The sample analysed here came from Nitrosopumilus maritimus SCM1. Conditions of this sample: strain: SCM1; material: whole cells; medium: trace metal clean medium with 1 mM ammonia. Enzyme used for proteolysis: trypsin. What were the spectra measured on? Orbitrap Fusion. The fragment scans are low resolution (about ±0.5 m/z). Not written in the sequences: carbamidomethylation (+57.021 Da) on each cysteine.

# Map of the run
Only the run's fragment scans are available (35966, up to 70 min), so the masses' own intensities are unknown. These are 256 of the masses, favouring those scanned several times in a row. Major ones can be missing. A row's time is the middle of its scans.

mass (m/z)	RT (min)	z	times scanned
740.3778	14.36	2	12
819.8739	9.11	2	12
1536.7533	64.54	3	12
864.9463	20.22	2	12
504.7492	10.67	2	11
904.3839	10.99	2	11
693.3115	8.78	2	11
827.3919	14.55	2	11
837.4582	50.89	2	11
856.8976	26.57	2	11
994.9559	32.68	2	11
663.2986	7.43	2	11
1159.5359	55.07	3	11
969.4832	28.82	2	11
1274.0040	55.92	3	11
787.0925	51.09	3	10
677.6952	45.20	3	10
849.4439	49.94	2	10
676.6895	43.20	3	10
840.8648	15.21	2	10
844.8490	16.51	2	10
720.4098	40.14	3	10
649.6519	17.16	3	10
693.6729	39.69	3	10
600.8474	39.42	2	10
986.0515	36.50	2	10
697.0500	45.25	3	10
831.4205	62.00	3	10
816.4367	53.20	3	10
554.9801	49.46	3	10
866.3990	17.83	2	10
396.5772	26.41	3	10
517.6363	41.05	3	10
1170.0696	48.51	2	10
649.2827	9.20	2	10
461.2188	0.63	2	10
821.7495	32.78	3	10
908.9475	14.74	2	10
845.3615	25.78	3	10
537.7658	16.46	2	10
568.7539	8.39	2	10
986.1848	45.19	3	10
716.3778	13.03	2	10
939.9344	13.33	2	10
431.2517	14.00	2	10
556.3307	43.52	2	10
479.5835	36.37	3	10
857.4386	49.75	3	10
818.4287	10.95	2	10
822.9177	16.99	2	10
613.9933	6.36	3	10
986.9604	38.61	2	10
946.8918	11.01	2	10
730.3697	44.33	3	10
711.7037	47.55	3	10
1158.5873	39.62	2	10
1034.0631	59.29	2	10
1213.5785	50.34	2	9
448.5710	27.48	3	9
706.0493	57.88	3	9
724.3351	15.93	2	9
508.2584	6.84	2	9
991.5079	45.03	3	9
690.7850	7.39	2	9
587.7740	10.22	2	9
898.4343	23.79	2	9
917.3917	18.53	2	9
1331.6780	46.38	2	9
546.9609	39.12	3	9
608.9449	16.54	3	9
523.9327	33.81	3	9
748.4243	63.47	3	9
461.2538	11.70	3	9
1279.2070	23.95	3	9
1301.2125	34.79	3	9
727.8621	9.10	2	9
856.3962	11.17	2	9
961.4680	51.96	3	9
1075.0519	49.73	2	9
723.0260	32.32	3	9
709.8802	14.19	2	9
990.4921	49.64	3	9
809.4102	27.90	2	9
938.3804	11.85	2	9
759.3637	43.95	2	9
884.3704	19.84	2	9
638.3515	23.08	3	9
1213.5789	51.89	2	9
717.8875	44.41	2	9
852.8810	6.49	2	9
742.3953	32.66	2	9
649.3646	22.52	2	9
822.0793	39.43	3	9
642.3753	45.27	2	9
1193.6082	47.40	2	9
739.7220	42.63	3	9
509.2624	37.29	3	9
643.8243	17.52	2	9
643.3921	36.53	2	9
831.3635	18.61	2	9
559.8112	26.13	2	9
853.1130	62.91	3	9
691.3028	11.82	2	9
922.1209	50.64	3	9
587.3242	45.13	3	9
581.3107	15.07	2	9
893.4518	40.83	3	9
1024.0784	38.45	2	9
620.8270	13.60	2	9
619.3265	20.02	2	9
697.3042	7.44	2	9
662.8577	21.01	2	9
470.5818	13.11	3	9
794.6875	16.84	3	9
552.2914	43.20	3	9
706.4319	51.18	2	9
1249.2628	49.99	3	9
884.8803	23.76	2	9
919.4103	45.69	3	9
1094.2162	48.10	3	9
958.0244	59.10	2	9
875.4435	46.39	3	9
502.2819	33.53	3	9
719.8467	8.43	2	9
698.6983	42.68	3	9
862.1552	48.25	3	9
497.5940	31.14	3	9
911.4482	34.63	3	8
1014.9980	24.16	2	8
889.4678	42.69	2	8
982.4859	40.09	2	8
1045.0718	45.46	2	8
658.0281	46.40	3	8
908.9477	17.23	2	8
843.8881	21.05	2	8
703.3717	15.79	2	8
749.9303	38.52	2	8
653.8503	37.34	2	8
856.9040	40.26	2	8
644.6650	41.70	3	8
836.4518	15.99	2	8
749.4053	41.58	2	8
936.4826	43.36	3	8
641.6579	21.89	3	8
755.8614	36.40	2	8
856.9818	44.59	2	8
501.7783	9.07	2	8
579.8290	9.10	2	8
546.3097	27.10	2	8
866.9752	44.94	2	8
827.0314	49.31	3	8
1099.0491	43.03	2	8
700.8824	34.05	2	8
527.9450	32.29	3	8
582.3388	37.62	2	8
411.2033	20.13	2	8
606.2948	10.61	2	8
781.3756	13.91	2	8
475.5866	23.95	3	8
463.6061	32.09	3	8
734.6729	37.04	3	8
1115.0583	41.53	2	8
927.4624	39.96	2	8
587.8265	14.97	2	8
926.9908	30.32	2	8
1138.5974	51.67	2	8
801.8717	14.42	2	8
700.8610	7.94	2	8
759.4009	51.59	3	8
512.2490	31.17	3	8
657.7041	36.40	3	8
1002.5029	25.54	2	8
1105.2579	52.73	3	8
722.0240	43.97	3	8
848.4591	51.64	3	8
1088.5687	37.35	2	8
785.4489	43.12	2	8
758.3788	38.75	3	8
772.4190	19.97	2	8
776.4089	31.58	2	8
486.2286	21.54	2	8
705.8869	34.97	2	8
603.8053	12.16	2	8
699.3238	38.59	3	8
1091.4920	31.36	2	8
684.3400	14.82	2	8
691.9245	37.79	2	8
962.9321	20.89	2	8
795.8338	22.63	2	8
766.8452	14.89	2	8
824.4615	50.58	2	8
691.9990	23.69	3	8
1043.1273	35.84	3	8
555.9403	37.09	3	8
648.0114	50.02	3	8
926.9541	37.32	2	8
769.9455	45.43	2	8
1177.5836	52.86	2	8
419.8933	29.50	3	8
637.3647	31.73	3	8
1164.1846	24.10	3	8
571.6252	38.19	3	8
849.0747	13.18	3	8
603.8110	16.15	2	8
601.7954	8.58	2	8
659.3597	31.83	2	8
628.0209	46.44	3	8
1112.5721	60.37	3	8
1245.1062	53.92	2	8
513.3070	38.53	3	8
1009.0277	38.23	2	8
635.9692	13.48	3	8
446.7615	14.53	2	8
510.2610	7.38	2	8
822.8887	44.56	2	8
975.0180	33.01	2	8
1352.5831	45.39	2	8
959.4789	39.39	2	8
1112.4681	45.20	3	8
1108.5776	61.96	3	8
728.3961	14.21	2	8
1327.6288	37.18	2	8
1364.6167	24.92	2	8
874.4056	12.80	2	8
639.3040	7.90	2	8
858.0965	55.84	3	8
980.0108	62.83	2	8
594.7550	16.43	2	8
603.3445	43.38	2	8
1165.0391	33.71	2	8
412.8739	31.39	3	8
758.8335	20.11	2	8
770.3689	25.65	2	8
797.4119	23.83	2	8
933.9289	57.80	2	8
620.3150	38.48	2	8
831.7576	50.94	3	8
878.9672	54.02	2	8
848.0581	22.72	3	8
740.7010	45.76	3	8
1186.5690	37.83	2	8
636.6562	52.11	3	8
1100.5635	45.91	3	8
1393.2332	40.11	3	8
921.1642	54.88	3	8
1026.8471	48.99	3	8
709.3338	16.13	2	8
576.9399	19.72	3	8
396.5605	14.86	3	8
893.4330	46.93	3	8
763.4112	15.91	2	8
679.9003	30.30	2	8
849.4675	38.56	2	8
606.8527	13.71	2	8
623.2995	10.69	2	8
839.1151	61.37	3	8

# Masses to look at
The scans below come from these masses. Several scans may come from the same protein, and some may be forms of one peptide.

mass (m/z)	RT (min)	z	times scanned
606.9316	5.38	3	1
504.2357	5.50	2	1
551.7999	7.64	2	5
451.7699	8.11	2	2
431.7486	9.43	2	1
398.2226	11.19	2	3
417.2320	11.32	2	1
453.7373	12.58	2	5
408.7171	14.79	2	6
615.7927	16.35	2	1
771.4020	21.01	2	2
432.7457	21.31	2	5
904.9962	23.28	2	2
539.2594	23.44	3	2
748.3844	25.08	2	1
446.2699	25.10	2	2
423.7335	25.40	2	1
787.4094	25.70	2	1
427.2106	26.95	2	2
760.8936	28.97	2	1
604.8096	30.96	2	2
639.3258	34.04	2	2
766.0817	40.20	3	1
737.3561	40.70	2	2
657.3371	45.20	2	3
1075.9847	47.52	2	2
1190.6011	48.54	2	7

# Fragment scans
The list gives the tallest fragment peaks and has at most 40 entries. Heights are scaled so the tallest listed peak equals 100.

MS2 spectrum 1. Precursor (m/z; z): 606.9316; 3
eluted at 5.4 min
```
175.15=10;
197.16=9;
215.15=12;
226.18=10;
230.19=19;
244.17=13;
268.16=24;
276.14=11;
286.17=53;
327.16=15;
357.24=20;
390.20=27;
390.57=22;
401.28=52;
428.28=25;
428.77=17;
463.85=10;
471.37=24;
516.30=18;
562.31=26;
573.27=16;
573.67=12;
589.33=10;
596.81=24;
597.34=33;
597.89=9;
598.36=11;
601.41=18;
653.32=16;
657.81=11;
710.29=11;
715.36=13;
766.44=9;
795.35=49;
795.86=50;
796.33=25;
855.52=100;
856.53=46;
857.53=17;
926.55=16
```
Explained peaks:
- 175.15: y1
- 401.28: y3
- 516.30: y4
- 653.32: y5
- 766.44: y6
- 657.81: y11++
- 715.36: y12++
- 795.35: y13++
- 230.19: b2
- 390.20: b3
- 286.17: y2-H2O
- 589.33: b5-NH3
Likeliest peptide: TKCDTCGTELHDPER (prob. 99%)
From: C2H2-type domain-containing protein (Nmar_1027, A9A3J1)

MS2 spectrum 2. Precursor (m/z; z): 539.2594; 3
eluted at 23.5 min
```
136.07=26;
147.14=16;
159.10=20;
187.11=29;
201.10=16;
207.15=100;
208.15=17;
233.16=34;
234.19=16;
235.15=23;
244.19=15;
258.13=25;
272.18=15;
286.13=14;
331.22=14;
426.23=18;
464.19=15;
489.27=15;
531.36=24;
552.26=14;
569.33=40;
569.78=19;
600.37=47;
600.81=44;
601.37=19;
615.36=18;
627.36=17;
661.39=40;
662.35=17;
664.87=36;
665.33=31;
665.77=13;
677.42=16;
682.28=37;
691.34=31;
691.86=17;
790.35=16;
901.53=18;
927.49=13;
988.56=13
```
Explained peaks:
- 147.14: y1
- 790.35: y7
- 927.49: y8
- 464.19: y8++
- 569.33: y10++
- 691.34: y12++
- 235.15: b2
- 331.22: y3-NH3
- 207.15: a2
Likeliest peptide: SFEDPIHDVEVNSK (prob. 90%)
From: NAD-dependent epimerase/dehydratase (Nmar_0122, A9A161)

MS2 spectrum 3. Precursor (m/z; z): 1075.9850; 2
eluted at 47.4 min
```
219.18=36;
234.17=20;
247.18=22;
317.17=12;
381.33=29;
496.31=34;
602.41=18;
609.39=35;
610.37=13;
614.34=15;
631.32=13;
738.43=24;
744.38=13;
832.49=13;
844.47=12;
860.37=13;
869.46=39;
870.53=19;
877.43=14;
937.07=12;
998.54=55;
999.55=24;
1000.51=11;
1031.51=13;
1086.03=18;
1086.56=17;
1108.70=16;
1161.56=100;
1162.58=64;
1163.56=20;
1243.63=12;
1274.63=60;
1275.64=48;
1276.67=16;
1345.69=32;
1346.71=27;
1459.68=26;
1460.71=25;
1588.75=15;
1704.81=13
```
Explained peaks:
- 234.17: y2
- 381.33: y3
- 496.31: y4
- 609.39: y5
- 738.43: y6
- 869.46: y7
- 998.54: y8
- 1161.56: y9
- 1274.63: y10
- 1345.69: y11
- 1459.68: y12
- 1588.75: y13
- 247.18: b2
- 877.43: b8
- 317.17: b3-NH3
- 860.37: b8-NH3
- 219.18: a2
- 610.37: y5 13C
- 870.53: y7 13C
- 999.55: y8 13C
- 1162.58: y9 13C
- 1275.64: y10 13C
- 1346.71: y11 13C
- 1460.71: y12 13C
Likeliest peptide: VFSNDENALYEMELDFSK (prob. 99%)
From: Polysaccharide biosynthesis protein CapD (Nmar_0117, A9A156)

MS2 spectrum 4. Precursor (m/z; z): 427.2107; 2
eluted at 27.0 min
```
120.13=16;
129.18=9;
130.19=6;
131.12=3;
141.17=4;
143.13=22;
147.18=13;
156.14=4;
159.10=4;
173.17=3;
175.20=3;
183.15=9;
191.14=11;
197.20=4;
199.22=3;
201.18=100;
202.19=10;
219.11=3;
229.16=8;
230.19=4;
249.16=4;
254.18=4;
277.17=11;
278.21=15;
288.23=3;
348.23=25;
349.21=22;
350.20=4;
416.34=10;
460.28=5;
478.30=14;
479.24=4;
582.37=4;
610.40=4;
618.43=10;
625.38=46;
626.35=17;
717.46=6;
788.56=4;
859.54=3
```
Explained peaks:
- 147.18: y1
- 278.21: y2
- 349.21: y3
- 478.30: y4
- 625.38: y5
- 229.16: b2
- 129.18: y1-H2O
- 460.28: y4-H2O
- 201.18: a2
- 348.23: a3
- 120.13: imm. F
- 350.20: y3 13C
- 479.24: y4 13C
- 626.35: y5 13C
Likeliest peptide: DLFEAMK (prob. 99%)
From: Polysaccharide biosynthesis protein CapD (Nmar_0117, A9A156)

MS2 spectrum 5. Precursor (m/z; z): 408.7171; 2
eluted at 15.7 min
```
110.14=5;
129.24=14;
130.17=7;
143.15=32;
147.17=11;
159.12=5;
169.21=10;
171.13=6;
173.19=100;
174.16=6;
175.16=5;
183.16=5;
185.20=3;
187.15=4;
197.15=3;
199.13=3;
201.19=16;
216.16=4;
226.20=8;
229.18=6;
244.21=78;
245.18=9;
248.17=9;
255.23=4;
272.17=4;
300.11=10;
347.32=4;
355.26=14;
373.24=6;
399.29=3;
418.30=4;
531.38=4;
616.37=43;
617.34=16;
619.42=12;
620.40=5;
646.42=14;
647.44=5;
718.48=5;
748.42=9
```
Explained peaks:
- 147.17: y1
- 244.21: y2
- 373.24: y3
- 616.37: y5
- 201.19: b2
- 129.24: y1-H2O
- 226.20: y2-H2O
- 355.26: y3-H2O
- 183.16: b2-H2O
- 173.19: a2
- 159.12: imm. W
- 617.34: y5 13C
Likeliest peptide: SLGWEPK (prob. 99%)
From: NAD-dependent epimerase/dehydratase (Nmar_0122, A9A161)

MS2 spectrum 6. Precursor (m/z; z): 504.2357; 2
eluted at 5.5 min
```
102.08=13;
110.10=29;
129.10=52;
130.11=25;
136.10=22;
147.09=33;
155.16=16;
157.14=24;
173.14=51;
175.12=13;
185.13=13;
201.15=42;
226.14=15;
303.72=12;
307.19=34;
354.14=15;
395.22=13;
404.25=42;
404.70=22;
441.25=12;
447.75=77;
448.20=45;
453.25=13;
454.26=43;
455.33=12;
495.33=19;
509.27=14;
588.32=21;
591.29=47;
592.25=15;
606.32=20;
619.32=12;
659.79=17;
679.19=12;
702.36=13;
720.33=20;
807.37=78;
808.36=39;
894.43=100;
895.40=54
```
Explained peaks:
- 147.09: y1
- 307.19: y2
- 454.26: y3
- 591.29: y4
- 720.33: y5
- 807.37: y6
- 404.25: y6++
- 894.43: y7
- 447.75: y7++
- 201.15: b2
- 129.10: y1-H2O
- 702.36: y5-H2O
- 395.22: y6-H2O++
- 173.14: a2
- 495.33: parent-H2O++
- 110.10: imm. H
- 455.33: y3 13C
- 592.25: y4 13C
- 808.36: y6 13C
- 895.40: y7 13C
Likeliest peptide: LSSEHFCK (prob. 99%)
From: NAD-dependent epimerase/dehydratase (Nmar_0122, A9A161)

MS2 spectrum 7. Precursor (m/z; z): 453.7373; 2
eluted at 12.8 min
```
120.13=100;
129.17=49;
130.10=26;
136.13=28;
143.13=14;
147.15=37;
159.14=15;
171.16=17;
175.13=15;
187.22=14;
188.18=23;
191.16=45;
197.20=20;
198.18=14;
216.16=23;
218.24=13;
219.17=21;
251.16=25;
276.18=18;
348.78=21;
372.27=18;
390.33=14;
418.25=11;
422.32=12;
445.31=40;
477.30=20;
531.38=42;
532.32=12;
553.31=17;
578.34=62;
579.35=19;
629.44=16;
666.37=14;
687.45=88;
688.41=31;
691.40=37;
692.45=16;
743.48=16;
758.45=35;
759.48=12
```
Explained peaks:
- 147.15: y1
- 390.33: y3
- 477.30: y4
- 578.34: y5
- 691.40: y6
- 216.16: b2
- 129.17: y1-H2O
- 372.27: y3-H2O
- 743.48: b7-NH3
- 188.18: a2
- 159.14: imm. W
- 579.35: y5 13C
- 692.45: y6 13C
Likeliest peptide: NTITSGWK (prob. 99%)
From: Coenzyme A biosynthesis bifunctional protein CoaBC (coaBC, A9A2U0)

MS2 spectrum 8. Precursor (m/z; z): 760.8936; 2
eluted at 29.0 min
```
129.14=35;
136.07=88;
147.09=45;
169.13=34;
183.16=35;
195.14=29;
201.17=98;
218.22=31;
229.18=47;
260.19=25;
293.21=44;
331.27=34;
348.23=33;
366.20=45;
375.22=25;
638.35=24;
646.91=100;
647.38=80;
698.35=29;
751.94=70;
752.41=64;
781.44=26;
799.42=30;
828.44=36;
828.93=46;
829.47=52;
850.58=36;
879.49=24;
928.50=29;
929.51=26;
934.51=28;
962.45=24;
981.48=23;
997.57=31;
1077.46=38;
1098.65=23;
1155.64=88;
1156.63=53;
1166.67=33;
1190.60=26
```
Explained peaks:
- 147.09: y1
- 218.22: y2
- 331.27: y3
- 850.58: y8
- 997.57: y9
- 1098.65: y10
- 1155.64: y11
- 646.91: y12++
- 229.18: b2
- 366.20: b3
- 799.42: b8
- 962.45: b9
- 1077.46: b10
- 1190.60: b11
- 129.14: y1-H2O
- 348.23: b3-H2O
- 781.44: b8-H2O
- 201.17: a2
- 934.51: a9
- 751.94: parent-H2O++
- 136.07: imm. Y
- 1156.63: y11 13C
Likeliest peptide: EVHGTFGAYDILAK (prob. 99%)
From: Transcriptional regulator, AsnC family (Nmar_1524, A9A4W6)

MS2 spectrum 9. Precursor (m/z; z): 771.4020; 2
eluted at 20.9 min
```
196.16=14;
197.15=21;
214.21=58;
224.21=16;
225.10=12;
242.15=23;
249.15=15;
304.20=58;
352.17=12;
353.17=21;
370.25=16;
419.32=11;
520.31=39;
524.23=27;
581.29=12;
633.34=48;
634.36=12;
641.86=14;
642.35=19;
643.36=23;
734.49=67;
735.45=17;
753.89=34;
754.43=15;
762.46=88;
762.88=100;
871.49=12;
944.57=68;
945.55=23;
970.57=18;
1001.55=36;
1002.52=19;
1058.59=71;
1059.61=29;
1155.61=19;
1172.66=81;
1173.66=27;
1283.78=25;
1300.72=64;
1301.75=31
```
Explained peaks:
- 304.20: y2
- 419.32: y3
- 520.31: y4
- 633.34: y5
- 734.49: y6
- 944.57: y8
- 1001.55: y9
- 1058.59: y10
- 1172.66: y11
- 1300.72: y12
- 242.15: b2
- 370.25: b3
- 1155.61: y11-NH3
- 641.86: y12-H2O++
- 224.21: b2-H2O
- 352.17: b3-H2O
- 353.17: b3-NH3
- 524.23: b5-NH3
- 581.29: b6-NH3
- 214.21: a2
- 762.46: parent-H2O++
- 634.36: y5 13C
- 735.45: y6 13C
- 945.55: y8 13C
- 1002.52: y9 13C
- 1059.61: y10 13C
- 1173.66: y11 13C
- 1301.75: y12 13C
Likeliest peptide: QIQNGGPLTLTDER (prob. 99%)
From: Polysaccharide biosynthesis protein CapD (Nmar_0117, A9A156)

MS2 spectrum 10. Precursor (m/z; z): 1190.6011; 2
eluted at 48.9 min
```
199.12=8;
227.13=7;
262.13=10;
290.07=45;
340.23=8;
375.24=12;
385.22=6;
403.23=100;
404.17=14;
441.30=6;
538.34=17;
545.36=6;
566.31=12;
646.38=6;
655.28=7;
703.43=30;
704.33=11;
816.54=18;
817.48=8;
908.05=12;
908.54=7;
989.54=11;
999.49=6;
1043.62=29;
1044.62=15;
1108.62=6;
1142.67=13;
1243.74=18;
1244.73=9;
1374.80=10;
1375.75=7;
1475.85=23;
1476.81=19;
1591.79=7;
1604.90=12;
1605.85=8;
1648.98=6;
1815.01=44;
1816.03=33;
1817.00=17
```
Explained peaks:
- 545.36: y5
- 646.38: y6
- 703.43: y7
- 816.54: y8
- 1043.62: y10
- 1142.67: y11
- 1243.74: y12
- 1374.80: y13
- 1475.85: y14
- 1604.90: y15
- 1815.01: y17
- 908.05: y17++
- 989.54: y18++
- 290.07: b2
- 403.23: b3
- 566.31: b4
- 385.22: b3-H2O
- 262.13: a2
- 375.24: a3
- 538.34: a4
- 404.17: b3 13C
- 704.33: y7 13C
- 817.48: y8 13C
- 1044.62: y10 13C
- 1244.73: y12 13C
- 1375.75: y13 13C
- 1476.81: y14 13C
- 1605.85: y15 13C
- 1816.03: y17 13C
Likeliest peptide: CELYPLETMTVNIIGTNNVAK (prob. 99%)
From: Polysaccharide biosynthesis protein CapD (Nmar_0117, A9A156)

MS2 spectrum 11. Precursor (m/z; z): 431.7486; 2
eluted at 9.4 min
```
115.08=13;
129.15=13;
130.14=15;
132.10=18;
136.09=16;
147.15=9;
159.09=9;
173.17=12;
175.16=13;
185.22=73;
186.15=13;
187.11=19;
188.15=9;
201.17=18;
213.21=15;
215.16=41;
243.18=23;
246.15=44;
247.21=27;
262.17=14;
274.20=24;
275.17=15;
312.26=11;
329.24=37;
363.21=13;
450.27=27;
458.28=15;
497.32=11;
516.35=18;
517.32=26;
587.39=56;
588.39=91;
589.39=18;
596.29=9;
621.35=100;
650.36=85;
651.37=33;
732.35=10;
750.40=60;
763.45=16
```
Explained peaks:
- 147.15: y1
- 262.17: y2
- 363.21: y3
- 450.27: y4
- 650.36: y6
- 763.45: y7
- 213.21: b2
- 129.15: y1-H2O
- 130.14: y1-NH3
- 185.22: a2
- 651.37: y6 13C
Likeliest peptide: VISISTDK (prob. 99%)
From: Polysaccharide biosynthesis protein CapD (Nmar_0117, A9A156)

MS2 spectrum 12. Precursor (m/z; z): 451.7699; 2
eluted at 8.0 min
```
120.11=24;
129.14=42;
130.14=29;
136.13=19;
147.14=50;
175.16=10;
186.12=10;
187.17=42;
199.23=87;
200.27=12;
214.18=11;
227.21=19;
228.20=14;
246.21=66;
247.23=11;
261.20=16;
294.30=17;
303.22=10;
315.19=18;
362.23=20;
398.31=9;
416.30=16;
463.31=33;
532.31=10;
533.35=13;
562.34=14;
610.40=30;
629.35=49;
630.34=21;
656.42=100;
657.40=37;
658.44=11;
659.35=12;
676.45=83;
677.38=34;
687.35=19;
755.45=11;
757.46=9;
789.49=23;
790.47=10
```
Explained peaks:
- 147.14: y1
- 261.20: y2
- 362.23: y3
- 463.31: y4
- 562.34: y5
- 676.45: y6
- 789.49: y7
- 227.21: b2
- 129.14: y1-H2O
- 659.35: y6-NH3
- 199.23: a2
- 677.38: y6 13C
- 790.47: y7 13C
Likeliest peptide: IINVTTNK (prob. 99%)
From: Coenzyme A biosynthesis bifunctional protein CoaBC (coaBC, A9A2U0)

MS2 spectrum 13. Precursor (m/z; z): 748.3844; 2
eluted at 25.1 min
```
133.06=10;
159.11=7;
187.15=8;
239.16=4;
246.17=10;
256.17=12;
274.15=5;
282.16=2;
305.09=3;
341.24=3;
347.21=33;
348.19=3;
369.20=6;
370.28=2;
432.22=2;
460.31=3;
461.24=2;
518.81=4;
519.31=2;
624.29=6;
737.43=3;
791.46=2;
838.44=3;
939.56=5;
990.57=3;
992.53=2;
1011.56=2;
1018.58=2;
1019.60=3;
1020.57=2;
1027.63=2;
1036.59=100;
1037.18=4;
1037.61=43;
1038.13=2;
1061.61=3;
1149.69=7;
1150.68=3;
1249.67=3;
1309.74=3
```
Explained peaks:
- 624.29: y5
- 737.43: y6
- 369.20: y6++
- 838.44: y7
- 939.56: y8
- 1036.59: y9
- 518.81: y9++
- 1149.69: y10
- 1309.74: y11
- 187.15: b2
- 347.21: b3
- 460.31: b4
- 1019.60: y9-NH3
- 159.11: a2
- 432.22: a4
- 1020.57: y9-NH3 13C
- 1150.68: y10 13C
Likeliest peptide: SVCIPTTIYATNR (prob. 99%)
From: NAD-dependent epimerase/dehydratase (Nmar_0122, A9A161)

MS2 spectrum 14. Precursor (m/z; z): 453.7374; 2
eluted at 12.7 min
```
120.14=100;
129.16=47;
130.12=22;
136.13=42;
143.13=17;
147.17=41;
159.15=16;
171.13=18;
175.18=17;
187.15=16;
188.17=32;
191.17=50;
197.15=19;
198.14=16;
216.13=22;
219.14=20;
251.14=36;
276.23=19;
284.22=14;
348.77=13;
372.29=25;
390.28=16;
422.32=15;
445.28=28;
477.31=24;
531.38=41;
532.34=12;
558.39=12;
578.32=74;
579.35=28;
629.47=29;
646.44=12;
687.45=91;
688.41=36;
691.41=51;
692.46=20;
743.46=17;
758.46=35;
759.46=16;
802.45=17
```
Same precursor as scan 7 and at about the same time. Recurring here: scan 7's b2, y1, y3, y4, y5 and y6.
Explained peaks:
- 147.17: y1
- 390.28: y3
- 477.31: y4
- 578.32: y5
- 691.41: y6
- 216.13: b2
- 129.16: y1-H2O
- 372.29: y3-H2O
- 743.46: b7-NH3
- 188.17: a2
- 159.15: imm. W
- 579.35: y5 13C
- 692.46: y6 13C
Likeliest peptide: NTITSGWK (prob. 99%)
From: Coenzyme A biosynthesis bifunctional protein CoaBC (coaBC, A9A2U0)

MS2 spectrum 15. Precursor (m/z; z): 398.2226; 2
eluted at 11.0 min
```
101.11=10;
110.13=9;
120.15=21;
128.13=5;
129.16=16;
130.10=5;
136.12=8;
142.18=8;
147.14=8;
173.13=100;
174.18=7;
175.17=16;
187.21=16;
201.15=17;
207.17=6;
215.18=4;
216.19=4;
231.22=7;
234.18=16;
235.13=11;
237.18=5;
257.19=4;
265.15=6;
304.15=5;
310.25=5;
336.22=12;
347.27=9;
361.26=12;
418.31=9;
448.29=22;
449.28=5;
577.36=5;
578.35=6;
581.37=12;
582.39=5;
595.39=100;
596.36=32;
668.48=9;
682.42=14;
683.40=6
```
Explained peaks:
- 175.17: y1
- 361.26: y3
- 448.29: y4
- 595.39: y5
- 201.15: b2
- 257.19: y2-NH3
- 577.36: y5-H2O
- 578.35: y5-NH3
- 173.13: a2
- 120.15: imm. F
- 449.28: y4 13C
- 596.36: y5 13C
Likeliest peptide: TVFSSVR (prob. 99%)
From: Polysaccharide biosynthesis protein CapD (Nmar_0117, A9A156)

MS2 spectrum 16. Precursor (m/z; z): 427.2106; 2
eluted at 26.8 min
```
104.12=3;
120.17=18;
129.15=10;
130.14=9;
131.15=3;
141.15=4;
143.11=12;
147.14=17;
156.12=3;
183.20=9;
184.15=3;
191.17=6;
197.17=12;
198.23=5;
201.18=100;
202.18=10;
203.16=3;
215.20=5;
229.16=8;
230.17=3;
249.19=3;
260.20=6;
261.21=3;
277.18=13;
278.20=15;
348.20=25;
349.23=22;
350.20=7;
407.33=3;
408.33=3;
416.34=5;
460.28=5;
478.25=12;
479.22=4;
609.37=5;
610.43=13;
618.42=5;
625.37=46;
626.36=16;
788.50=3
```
Same precursor as scan 4 and at about the same time. Recurring here: scan 4's b2, y1, y2, y3, y4 and y5.
Explained peaks:
- 147.14: y1
- 278.20: y2
- 349.23: y3
- 478.25: y4
- 625.37: y5
- 229.16: b2
- 129.15: y1-H2O
- 260.20: y2-H2O
- 460.28: y4-H2O
- 201.18: a2
- 348.20: a3
- 104.12: imm. M
- 120.17: imm. F
- 350.20: y3 13C
- 479.22: y4 13C
- 626.36: y5 13C
Likeliest peptide: DLFEAMK (prob. 99%)
From: Polysaccharide biosynthesis protein CapD (Nmar_0117, A9A156)

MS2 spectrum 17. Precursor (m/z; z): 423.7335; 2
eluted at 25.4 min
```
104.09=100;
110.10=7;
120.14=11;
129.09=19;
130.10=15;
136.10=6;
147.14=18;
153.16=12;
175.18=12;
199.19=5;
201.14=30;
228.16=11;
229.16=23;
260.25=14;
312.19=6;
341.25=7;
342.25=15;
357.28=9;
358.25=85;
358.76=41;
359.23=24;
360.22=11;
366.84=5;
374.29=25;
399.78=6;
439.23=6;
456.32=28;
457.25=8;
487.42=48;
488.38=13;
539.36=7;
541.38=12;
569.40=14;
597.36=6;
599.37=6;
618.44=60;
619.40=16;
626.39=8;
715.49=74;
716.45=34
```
Explained peaks:
- 147.14: y1
- 260.25: y2
- 374.29: y3
- 487.42: y4
- 618.44: y5
- 715.49: y6
- 358.25: y6++
- 229.16: b2
- 360.22: b3
- 129.09: y1-H2O
- 357.28: y3-NH3
- 342.25: b3-H2O
- 569.40: b5-H2O
- 201.14: a2
- 488.38: y4 13C
- 619.40: y5 13C
- 716.45: y6 13C
Likeliest peptide: MPMLNLK (prob. 99%)
From: Polysaccharide biosynthesis protein CapD (Nmar_0117, A9A156)

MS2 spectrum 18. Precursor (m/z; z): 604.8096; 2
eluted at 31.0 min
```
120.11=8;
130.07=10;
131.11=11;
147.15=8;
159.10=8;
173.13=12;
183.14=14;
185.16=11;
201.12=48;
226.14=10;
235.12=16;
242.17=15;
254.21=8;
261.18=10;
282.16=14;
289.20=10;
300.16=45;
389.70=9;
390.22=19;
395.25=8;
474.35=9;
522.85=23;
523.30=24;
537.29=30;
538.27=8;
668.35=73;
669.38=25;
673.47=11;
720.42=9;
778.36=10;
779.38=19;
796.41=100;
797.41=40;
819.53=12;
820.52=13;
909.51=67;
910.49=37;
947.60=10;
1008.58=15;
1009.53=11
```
Explained peaks:
- 289.20: y2
- 390.22: y3
- 537.29: y4
- 668.35: y5
- 796.41: y6
- 909.51: y7
- 1008.58: y8
- 201.12: b2
- 300.16: b3
- 819.53: b7
- 778.36: y6-H2O
- 779.38: y6-NH3
- 389.70: y6-H2O++
- 183.14: b2-H2O
- 282.16: b3-H2O
- 395.25: b4-H2O
- 523.30: b5-H2O
- 173.13: a2
- 120.11: imm. F
- 538.27: y4 13C
- 669.38: y5 13C
- 797.41: y6 13C
- 910.49: y7 13C
- 1009.53: y8 13C
Likeliest peptide: EAVIQMFTNR (prob. 99%)
From: DUF1059 domain-containing protein (Nmar_0014, A9A505)

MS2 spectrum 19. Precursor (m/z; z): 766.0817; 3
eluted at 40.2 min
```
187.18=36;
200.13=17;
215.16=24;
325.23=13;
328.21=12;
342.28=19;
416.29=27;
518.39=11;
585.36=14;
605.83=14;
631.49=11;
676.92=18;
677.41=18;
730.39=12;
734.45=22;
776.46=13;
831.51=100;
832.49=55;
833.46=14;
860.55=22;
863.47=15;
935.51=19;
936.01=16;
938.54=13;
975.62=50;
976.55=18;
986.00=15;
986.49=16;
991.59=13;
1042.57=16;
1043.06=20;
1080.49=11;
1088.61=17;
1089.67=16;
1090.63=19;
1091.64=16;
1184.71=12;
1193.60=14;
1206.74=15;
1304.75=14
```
Explained peaks:
- 734.45: y6
- 831.51: y7
- 416.29: y7++
- 676.92: b12++
- 776.46: b7-H2O
- 863.47: b8-H2O
- 832.49: y7 13C
Likeliest peptide: ILHELTSSPLNFIPPPEYTK (prob. 60%)
From: NAD-dependent epimerase/dehydratase (Nmar_0122, A9A161), if the peptide is right

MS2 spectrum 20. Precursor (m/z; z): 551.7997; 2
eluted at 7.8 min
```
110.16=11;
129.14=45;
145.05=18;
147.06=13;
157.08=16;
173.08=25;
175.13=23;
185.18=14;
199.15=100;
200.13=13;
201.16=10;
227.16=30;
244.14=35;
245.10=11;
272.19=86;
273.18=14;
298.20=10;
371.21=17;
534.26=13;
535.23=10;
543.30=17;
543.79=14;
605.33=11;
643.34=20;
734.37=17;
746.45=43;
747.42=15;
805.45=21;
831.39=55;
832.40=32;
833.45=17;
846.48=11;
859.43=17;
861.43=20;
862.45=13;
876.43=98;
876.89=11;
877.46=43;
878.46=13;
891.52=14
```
Explained peaks:
- 147.06: y1
- 371.21: y3
- 534.26: y4
- 605.33: y5
- 734.37: y6
- 805.45: y7
- 876.43: y8
- 227.16: b2
- 298.20: b3
- 129.14: y1-H2O
- 859.43: y8-NH3
- 199.15: a2
- 110.16: imm. H
Likeliest peptide: LIAAEAYHSK (prob. 99%)
From: Polysaccharide biosynthesis protein CapD (Nmar_0117, A9A156)

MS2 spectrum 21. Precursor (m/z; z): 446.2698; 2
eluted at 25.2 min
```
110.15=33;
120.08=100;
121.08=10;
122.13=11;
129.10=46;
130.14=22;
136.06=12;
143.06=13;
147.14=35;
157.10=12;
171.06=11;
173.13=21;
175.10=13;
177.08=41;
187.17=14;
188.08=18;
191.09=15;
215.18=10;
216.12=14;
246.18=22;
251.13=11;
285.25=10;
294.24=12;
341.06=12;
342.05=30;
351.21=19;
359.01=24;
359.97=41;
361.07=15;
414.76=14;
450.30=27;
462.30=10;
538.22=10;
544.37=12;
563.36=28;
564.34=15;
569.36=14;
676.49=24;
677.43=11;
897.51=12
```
Explained peaks:
- 147.14: y1
- 294.24: y2
- 351.21: y3
- 450.30: y4
- 563.36: y5
- 676.49: y6
- 216.12: b2
- 129.10: y1-H2O
- 188.08: a2
- 120.08: imm. F
- 677.43: y6 13C
Likeliest peptide: NTILVGFK (prob. 99%)
From: Coenzyme A biosynthesis bifunctional protein CoaBC (coaBC, A9A2U0)

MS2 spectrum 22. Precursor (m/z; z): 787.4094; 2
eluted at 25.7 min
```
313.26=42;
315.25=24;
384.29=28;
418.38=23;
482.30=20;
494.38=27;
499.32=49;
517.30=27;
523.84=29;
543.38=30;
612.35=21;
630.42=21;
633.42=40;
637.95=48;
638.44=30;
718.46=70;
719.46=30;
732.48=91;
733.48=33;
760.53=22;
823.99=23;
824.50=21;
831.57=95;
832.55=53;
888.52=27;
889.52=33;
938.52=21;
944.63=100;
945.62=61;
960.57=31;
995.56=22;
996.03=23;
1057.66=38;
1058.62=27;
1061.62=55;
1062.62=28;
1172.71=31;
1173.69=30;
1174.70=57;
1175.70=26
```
Explained peaks:
- 418.38: y4
- 718.46: y7
- 831.57: y8
- 944.63: y9
- 1057.66: y10
- 1172.71: y11
- 517.30: b5
- 313.26: b3-H2O
- 384.29: b4-H2O
- 499.32: b5-H2O
- 612.35: b6-H2O
- 630.42: b6 or y6-NH3
- 719.46: y7 13C
- 832.55: y8 13C
- 945.62: y9 13C
- 1058.62: y10 13C
Likeliest peptide: ESNADIIIANDIGTK (prob. 90%)
From: Coenzyme A biosynthesis bifunctional protein CoaBC (coaBC, A9A2U0)

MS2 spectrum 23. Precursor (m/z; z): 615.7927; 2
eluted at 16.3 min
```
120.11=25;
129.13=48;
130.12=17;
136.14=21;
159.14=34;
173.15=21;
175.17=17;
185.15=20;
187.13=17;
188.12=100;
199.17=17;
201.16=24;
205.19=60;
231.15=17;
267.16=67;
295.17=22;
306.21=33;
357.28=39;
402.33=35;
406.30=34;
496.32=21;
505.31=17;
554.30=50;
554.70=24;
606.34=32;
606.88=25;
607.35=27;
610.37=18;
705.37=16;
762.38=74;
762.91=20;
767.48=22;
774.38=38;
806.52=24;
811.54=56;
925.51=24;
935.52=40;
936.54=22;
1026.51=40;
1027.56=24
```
Explained peaks:
- 205.19: y1
- 306.21: y2
- 357.28: b3
- 811.54: b8
- 406.30: b8++
- 925.51: b10
- 1026.51: b11
- 187.13: y1-H2O
- 606.34: parent-H2O++
- 159.14: imm. W
- 1027.56: b11 13C
Likeliest peptide: KLDPNAGDGGTW (prob. 90%)
From: C2H2-type domain-containing protein (Nmar_1027, A9A3J1)

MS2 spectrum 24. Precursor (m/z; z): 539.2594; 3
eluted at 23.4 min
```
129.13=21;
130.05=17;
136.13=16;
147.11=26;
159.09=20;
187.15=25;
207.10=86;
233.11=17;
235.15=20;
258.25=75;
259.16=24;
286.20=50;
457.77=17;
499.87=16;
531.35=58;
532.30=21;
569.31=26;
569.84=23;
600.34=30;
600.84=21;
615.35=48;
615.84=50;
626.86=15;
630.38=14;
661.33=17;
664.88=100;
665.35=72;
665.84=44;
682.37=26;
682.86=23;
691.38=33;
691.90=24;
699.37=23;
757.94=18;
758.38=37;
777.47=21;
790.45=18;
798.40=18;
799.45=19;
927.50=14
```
The same precursor as scan 2 and at about the same time. Recurring here: that scan's b2, y1, y7, y8, y10++ and y12++.
Explained peaks:
- 147.11: y1
- 790.45: y7
- 927.50: y8
- 569.31: y10++
- 626.86: y11++
- 691.38: y12++
- 235.15: b2
- 129.13: y1-H2O
- 207.10: a2
- 661.33: a6
Likeliest peptide: SFEDPIHDVEVNSK (prob. 99%)
From: NAD-dependent epimerase/dehydratase (Nmar_0122, A9A161)

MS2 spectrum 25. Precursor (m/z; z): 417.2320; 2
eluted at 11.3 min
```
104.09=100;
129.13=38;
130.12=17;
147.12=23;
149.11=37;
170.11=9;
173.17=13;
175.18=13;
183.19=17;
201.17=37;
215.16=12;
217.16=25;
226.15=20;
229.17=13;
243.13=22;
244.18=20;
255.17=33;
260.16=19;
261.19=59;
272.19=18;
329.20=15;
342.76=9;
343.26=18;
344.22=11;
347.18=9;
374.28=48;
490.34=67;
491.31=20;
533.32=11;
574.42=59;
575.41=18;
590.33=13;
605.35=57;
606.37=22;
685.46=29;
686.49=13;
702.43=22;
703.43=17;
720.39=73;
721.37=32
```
Explained peaks:
- 147.12: y1
- 261.19: y2
- 374.28: y3
- 574.42: y5
- 702.43: y6
- 260.16: b2
- 347.18: b3
- 129.13: y1-H2O
- 685.46: y6-NH3
- 329.20: b3-H2O
- 243.13: b2-NH3 or y2-H2O
- 575.41: y5 13C
- 686.49: y6-NH3 13C
Likeliest peptide: MQSILNK (prob. 99%)
From: Polysaccharide biosynthesis protein CapD (Nmar_0117, A9A156)

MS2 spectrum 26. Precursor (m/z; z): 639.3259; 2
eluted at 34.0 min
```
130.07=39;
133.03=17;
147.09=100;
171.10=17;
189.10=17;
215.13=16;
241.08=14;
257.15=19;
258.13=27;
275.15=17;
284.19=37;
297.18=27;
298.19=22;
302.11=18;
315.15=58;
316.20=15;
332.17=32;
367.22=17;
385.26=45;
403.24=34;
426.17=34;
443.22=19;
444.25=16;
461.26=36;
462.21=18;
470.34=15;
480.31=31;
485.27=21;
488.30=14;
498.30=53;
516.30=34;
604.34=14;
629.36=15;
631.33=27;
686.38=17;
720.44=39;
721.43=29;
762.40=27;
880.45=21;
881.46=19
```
Explained peaks:
- 147.09: y1
- 275.15: y2
- 332.17: y3
- 461.26: y4
- 631.33: y6
- 762.40: y7
- 189.10: b2
- 302.11: b3
- 403.24: b4
- 516.30: b5
- 257.15: y2-H2O
- 258.13: y2-NH3
- 315.15: y3-NH3
- 443.22: y4-H2O
- 171.10: b2-H2O
- 284.19: b3-H2O
- 385.26: b4-H2O
- 498.30: b5-H2O
- 629.36: b6-H2O
- 686.38: b7-H2O
- 488.30: a5
Likeliest peptide: STLTLMGIEGQQ (prob. 99%)
From: Transcriptional regulator, AsnC family (Nmar_1524, A9A4W6)

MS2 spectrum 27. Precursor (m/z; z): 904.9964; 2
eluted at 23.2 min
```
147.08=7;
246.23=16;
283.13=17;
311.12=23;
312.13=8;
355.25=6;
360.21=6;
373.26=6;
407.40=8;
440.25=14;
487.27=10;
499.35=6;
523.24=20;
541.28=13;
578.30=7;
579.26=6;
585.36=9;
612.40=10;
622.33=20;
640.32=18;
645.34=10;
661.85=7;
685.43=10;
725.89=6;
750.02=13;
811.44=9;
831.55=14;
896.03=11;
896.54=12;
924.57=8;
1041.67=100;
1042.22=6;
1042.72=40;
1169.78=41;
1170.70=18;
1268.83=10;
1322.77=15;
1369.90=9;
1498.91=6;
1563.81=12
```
Explained peaks:
- 147.08: y1
- 246.23: y2
- 487.27: y4
- 831.55: y7
- 1041.67: y9
- 1169.78: y10
- 585.36: y10++
- 1268.83: y11
- 1369.90: y12
- 685.43: y12++
- 1498.91: y13
- 750.02: y13++
- 311.12: b2
- 440.25: b3
- 541.28: b4
- 640.32: b5
- 1322.77: b11
- 661.85: b11++
- 725.89: b12++
- 1563.81: b13
- 407.40: y7-H2O++
- 523.24: b4-H2O
- 622.33: b5-H2O
- 283.13: a2
- 612.40: a5
- 896.03: parent-H2O++
- 1170.70: y10 13C
Likeliest peptide: YFETVKPISQEQIVK (prob. 99%)
From: Polysaccharide biosynthesis protein CapD (Nmar_0117, A9A156)

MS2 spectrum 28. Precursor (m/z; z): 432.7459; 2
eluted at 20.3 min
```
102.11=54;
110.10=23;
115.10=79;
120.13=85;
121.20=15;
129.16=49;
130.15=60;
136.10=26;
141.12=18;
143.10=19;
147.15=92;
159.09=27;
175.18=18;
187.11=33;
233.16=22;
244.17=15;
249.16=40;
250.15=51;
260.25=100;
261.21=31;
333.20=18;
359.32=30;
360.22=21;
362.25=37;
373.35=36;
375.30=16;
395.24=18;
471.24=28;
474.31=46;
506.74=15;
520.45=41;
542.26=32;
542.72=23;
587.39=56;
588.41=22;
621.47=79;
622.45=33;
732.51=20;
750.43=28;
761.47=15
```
Explained peaks:
- 147.15: y1
- 260.25: y2
- 373.35: y3
- 520.45: y4
- 621.47: y5
- 750.43: y6
- 115.10: b2
- 244.17: b3
- 129.16: y1-H2O
- 732.51: y6-H2O
- 395.24: y7-H2O++
- 120.13: imm. F
- 622.45: y5 13C
Likeliest peptide: GGETFILK (prob. 99%)
From: Polysaccharide biosynthesis protein CapD (Nmar_0117, A9A156)

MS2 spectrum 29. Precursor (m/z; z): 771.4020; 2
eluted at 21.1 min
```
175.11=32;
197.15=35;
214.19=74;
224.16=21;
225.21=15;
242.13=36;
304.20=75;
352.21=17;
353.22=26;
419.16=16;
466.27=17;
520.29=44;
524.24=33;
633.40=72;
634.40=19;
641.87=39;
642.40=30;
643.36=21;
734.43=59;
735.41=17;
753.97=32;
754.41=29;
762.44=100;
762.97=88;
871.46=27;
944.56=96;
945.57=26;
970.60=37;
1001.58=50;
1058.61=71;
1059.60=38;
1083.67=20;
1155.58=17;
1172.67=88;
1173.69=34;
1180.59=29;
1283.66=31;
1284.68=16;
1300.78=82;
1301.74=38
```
Same precursor as scan 9 and at about the same time. The peaks in common include that scan's y4, y5, y6, y8, y9, y10, y11 and y12.
Explained peaks:
- 175.11: y1
- 304.20: y2
- 419.16: y3
- 520.29: y4
- 633.40: y5
- 734.43: y6
- 944.56: y8
- 1001.58: y9
- 1058.61: y10
- 1172.67: y11
- 1300.78: y12
- 242.13: b2
- 1155.58: y11-NH3
- 224.16: b2-H2O
- 352.21: b3-H2O
- 353.22: b3-NH3
- 466.27: b4-H2O
- 524.24: b5-NH3
- 214.19: a2
- 762.44: parent-H2O++
- 634.40: y5 13C
- 735.41: y6 13C
- 945.57: y8 13C
- 1059.60: y10 13C
- 1173.69: y11 13C
- 1301.74: y12 13C
Likeliest peptide: QIQNGGPLTLTDER (prob. 99%)
From: Polysaccharide biosynthesis protein CapD (Nmar_0117, A9A156)

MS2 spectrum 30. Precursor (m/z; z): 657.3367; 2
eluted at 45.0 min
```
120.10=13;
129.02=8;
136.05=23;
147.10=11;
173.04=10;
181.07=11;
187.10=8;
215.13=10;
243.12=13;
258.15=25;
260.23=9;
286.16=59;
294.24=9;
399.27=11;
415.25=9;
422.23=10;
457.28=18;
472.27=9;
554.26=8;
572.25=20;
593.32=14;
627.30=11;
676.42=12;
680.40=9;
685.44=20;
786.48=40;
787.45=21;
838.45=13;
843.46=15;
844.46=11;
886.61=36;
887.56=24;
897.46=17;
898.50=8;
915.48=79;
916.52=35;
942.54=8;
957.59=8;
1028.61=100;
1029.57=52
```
Explained peaks:
- 147.10: y1
- 294.24: y2
- 457.28: y3
- 572.25: y4
- 685.44: y5
- 786.48: y6
- 915.48: y7
- 1028.61: y8
- 173.04: b2
- 286.16: b3
- 399.27: b4
- 129.02: y1-H2O
- 554.26: y4-H2O
- 897.46: y7-H2O
- 258.15: a3
- 120.10: imm. F
- 136.05: imm. Y
- 787.45: y6 13C
- 916.52: y7 13C
- 1029.57: y8 13C
Likeliest peptide: DGIIETLDYFK (prob. 99%)
From: NAD-dependent epimerase/dehydratase (Nmar_0122, A9A161)

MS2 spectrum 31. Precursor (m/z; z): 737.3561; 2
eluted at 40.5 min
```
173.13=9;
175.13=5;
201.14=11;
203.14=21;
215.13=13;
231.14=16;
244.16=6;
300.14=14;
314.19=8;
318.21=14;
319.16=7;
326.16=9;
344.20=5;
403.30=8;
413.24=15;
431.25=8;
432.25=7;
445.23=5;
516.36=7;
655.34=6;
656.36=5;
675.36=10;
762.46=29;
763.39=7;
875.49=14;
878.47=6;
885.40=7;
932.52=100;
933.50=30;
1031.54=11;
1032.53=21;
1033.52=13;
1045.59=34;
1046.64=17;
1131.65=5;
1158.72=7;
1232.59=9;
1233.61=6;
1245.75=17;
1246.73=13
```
Explained peaks:
- 175.13: y1
- 655.34: y5
- 1031.54: y8
- 516.36: y8++
- 344.20: b3
- 326.16: b3-H2O
- 215.13: a2
Likeliest peptide: EITVFNDGEFFR (prob. 90%)
From: NAD-dependent epimerase/dehydratase (Nmar_0122, A9A161)

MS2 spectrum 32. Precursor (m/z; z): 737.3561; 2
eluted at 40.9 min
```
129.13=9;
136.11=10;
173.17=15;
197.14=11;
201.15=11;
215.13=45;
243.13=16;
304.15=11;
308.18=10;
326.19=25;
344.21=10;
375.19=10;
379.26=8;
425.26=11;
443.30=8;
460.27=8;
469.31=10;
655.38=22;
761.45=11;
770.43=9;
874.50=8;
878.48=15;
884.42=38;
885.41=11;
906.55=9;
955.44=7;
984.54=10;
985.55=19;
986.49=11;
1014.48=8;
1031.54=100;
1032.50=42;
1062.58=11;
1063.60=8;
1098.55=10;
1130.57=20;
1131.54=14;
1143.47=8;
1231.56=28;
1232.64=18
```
The same precursor as scan 31 and at about the same time. Recurring here: that scan's b3, y5 and y8.
Explained peaks:
- 469.31: y3
- 655.38: y5
- 770.43: y6
- 884.42: y7
- 1031.54: y8
- 1130.57: y9
- 1231.56: y10
- 243.13: b2
- 344.21: b3
- 443.30: b4
- 304.15: y2-H2O
- 1014.48: y8-NH3
- 326.19: b3-H2O
- 425.26: b4-H2O
- 215.13: a2
- 885.41: y7 13C
- 1032.50: y8 13C
- 1131.54: y9 13C
- 1232.64: y10 13C
Likeliest peptide: EITVFNDGEFFR (prob. 99%)
From: NAD-dependent epimerase/dehydratase (Nmar_0122, A9A161)

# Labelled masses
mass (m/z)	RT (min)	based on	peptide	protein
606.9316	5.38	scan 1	TKCDTCGTELHDPER	C2H2-type domain-containing protein (A9A3J1)
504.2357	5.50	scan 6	LSSEHFCK	NAD-dependent epimerase/dehydratase (A9A161)
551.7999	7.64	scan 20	LIAAEAYHSK	Polysaccharide biosynthesis protein CapD (A9A156)
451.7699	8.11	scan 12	IINVTTNK	coaBC
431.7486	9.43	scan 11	VISISTDK	Polysaccharide biosynthesis protein CapD (A9A156)
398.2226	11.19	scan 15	TVFSSVR	Polysaccharide biosynthesis protein CapD (A9A156)
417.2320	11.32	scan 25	MQSILNK	Polysaccharide biosynthesis protein CapD (A9A156)
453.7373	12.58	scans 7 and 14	NTITSGWK	coaBC
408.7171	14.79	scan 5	SLGWEPK	NAD-dependent epimerase/dehydratase (A9A161)
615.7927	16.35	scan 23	KLDPNAGDGGTW	C2H2-type domain-containing protein (A9A3J1)
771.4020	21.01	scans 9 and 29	QIQNGGPLTLTDER	Polysaccharide biosynthesis protein CapD (A9A156)
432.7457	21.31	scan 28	GGETFILK	Polysaccharide biosynthesis protein CapD (A9A156)
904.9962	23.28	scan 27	YFETVKPISQEQIVK	Polysaccharide biosynthesis protein CapD (A9A156)
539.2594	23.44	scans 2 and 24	SFEDPIHDVEVNSK	NAD-dependent epimerase/dehydratase (A9A161)
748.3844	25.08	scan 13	SVCIPTTIYATNR	NAD-dependent epimerase/dehydratase (A9A161)
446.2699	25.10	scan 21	NTILVGFK	coaBC
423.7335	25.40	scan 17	MPMLNLK	Polysaccharide biosynthesis protein CapD (A9A156)
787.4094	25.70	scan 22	ESNADIIIANDIGTK	coaBC
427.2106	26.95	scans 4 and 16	DLFEAMK	Polysaccharide biosynthesis protein CapD (A9A156)
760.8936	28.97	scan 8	EVHGTFGAYDILAK	Transcriptional regulator, AsnC family (A9A4W6)
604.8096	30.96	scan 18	EAVIQMFTNR	DUF1059 domain-containing protein (A9A505)
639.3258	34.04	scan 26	STLTLMGIEGQQ	Transcriptional regulator, AsnC family (A9A4W6)
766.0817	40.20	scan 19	ILHELTSSPLNFIPPPEYTK (uncertain)	NAD-dependent epimerase/dehydratase (A9A161), if the peptide is right
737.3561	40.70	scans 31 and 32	EITVFNDGEFFR	NAD-dependent epimerase/dehydratase (A9A161)
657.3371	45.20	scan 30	DGIIETLDYFK	NAD-dependent epimerase/dehydratase (A9A161)
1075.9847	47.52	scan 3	VFSNDENALYEMELDFSK	Polysaccharide biosynthesis protein CapD (A9A156)
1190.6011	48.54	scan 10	CELYPLETMTVNIIGTNNVAK	Polysaccharide biosynthesis protein CapD (A9A156)

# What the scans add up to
- Scans 1 and 23: 2 peptides of C2H2-type domain-containing protein (Nmar_1027, A9A3J1). These scans cover residues 14-28 and 44-55 of its 55 residues.
- Scans 2, 5, 6, 13, 24, 30, 31 and 32: 6 peptides of NAD-dependent epimerase/dehydratase (Nmar_0122, A9A161). These scans cover residues 86-99, 138-158, 202-213, 289-295 and 300-310 of its 314 residues. Scan 19 may belong here too.
- Scans 3, 4, 9, 10, 11, 15, 16, 17, 20, 25, 27, 28 and 29: 11 peptides of Polysaccharide biosynthesis protein CapD (Nmar_0117, A9A156). These scans cover residues 1-7, 37-54, 93-113, 123-130, 148-157, 160-166, 184-197, 221-242 and 315-329 of its 335 residues.
- Scans 7, 12, 14, 21 and 22: 4 peptides of Coenzyme A biosynthesis bifunctional protein CoaBC (coaBC, A9A2U0). These scans cover residues 261-268, 331-338, 358-372 and 389-396 of its 414 residues.
- Scans 8 and 26: 2 peptides of Transcriptional regulator, AsnC family (Nmar_1524, A9A4W6). These scans cover residues 30-43 and 68-79 of its 79 residues.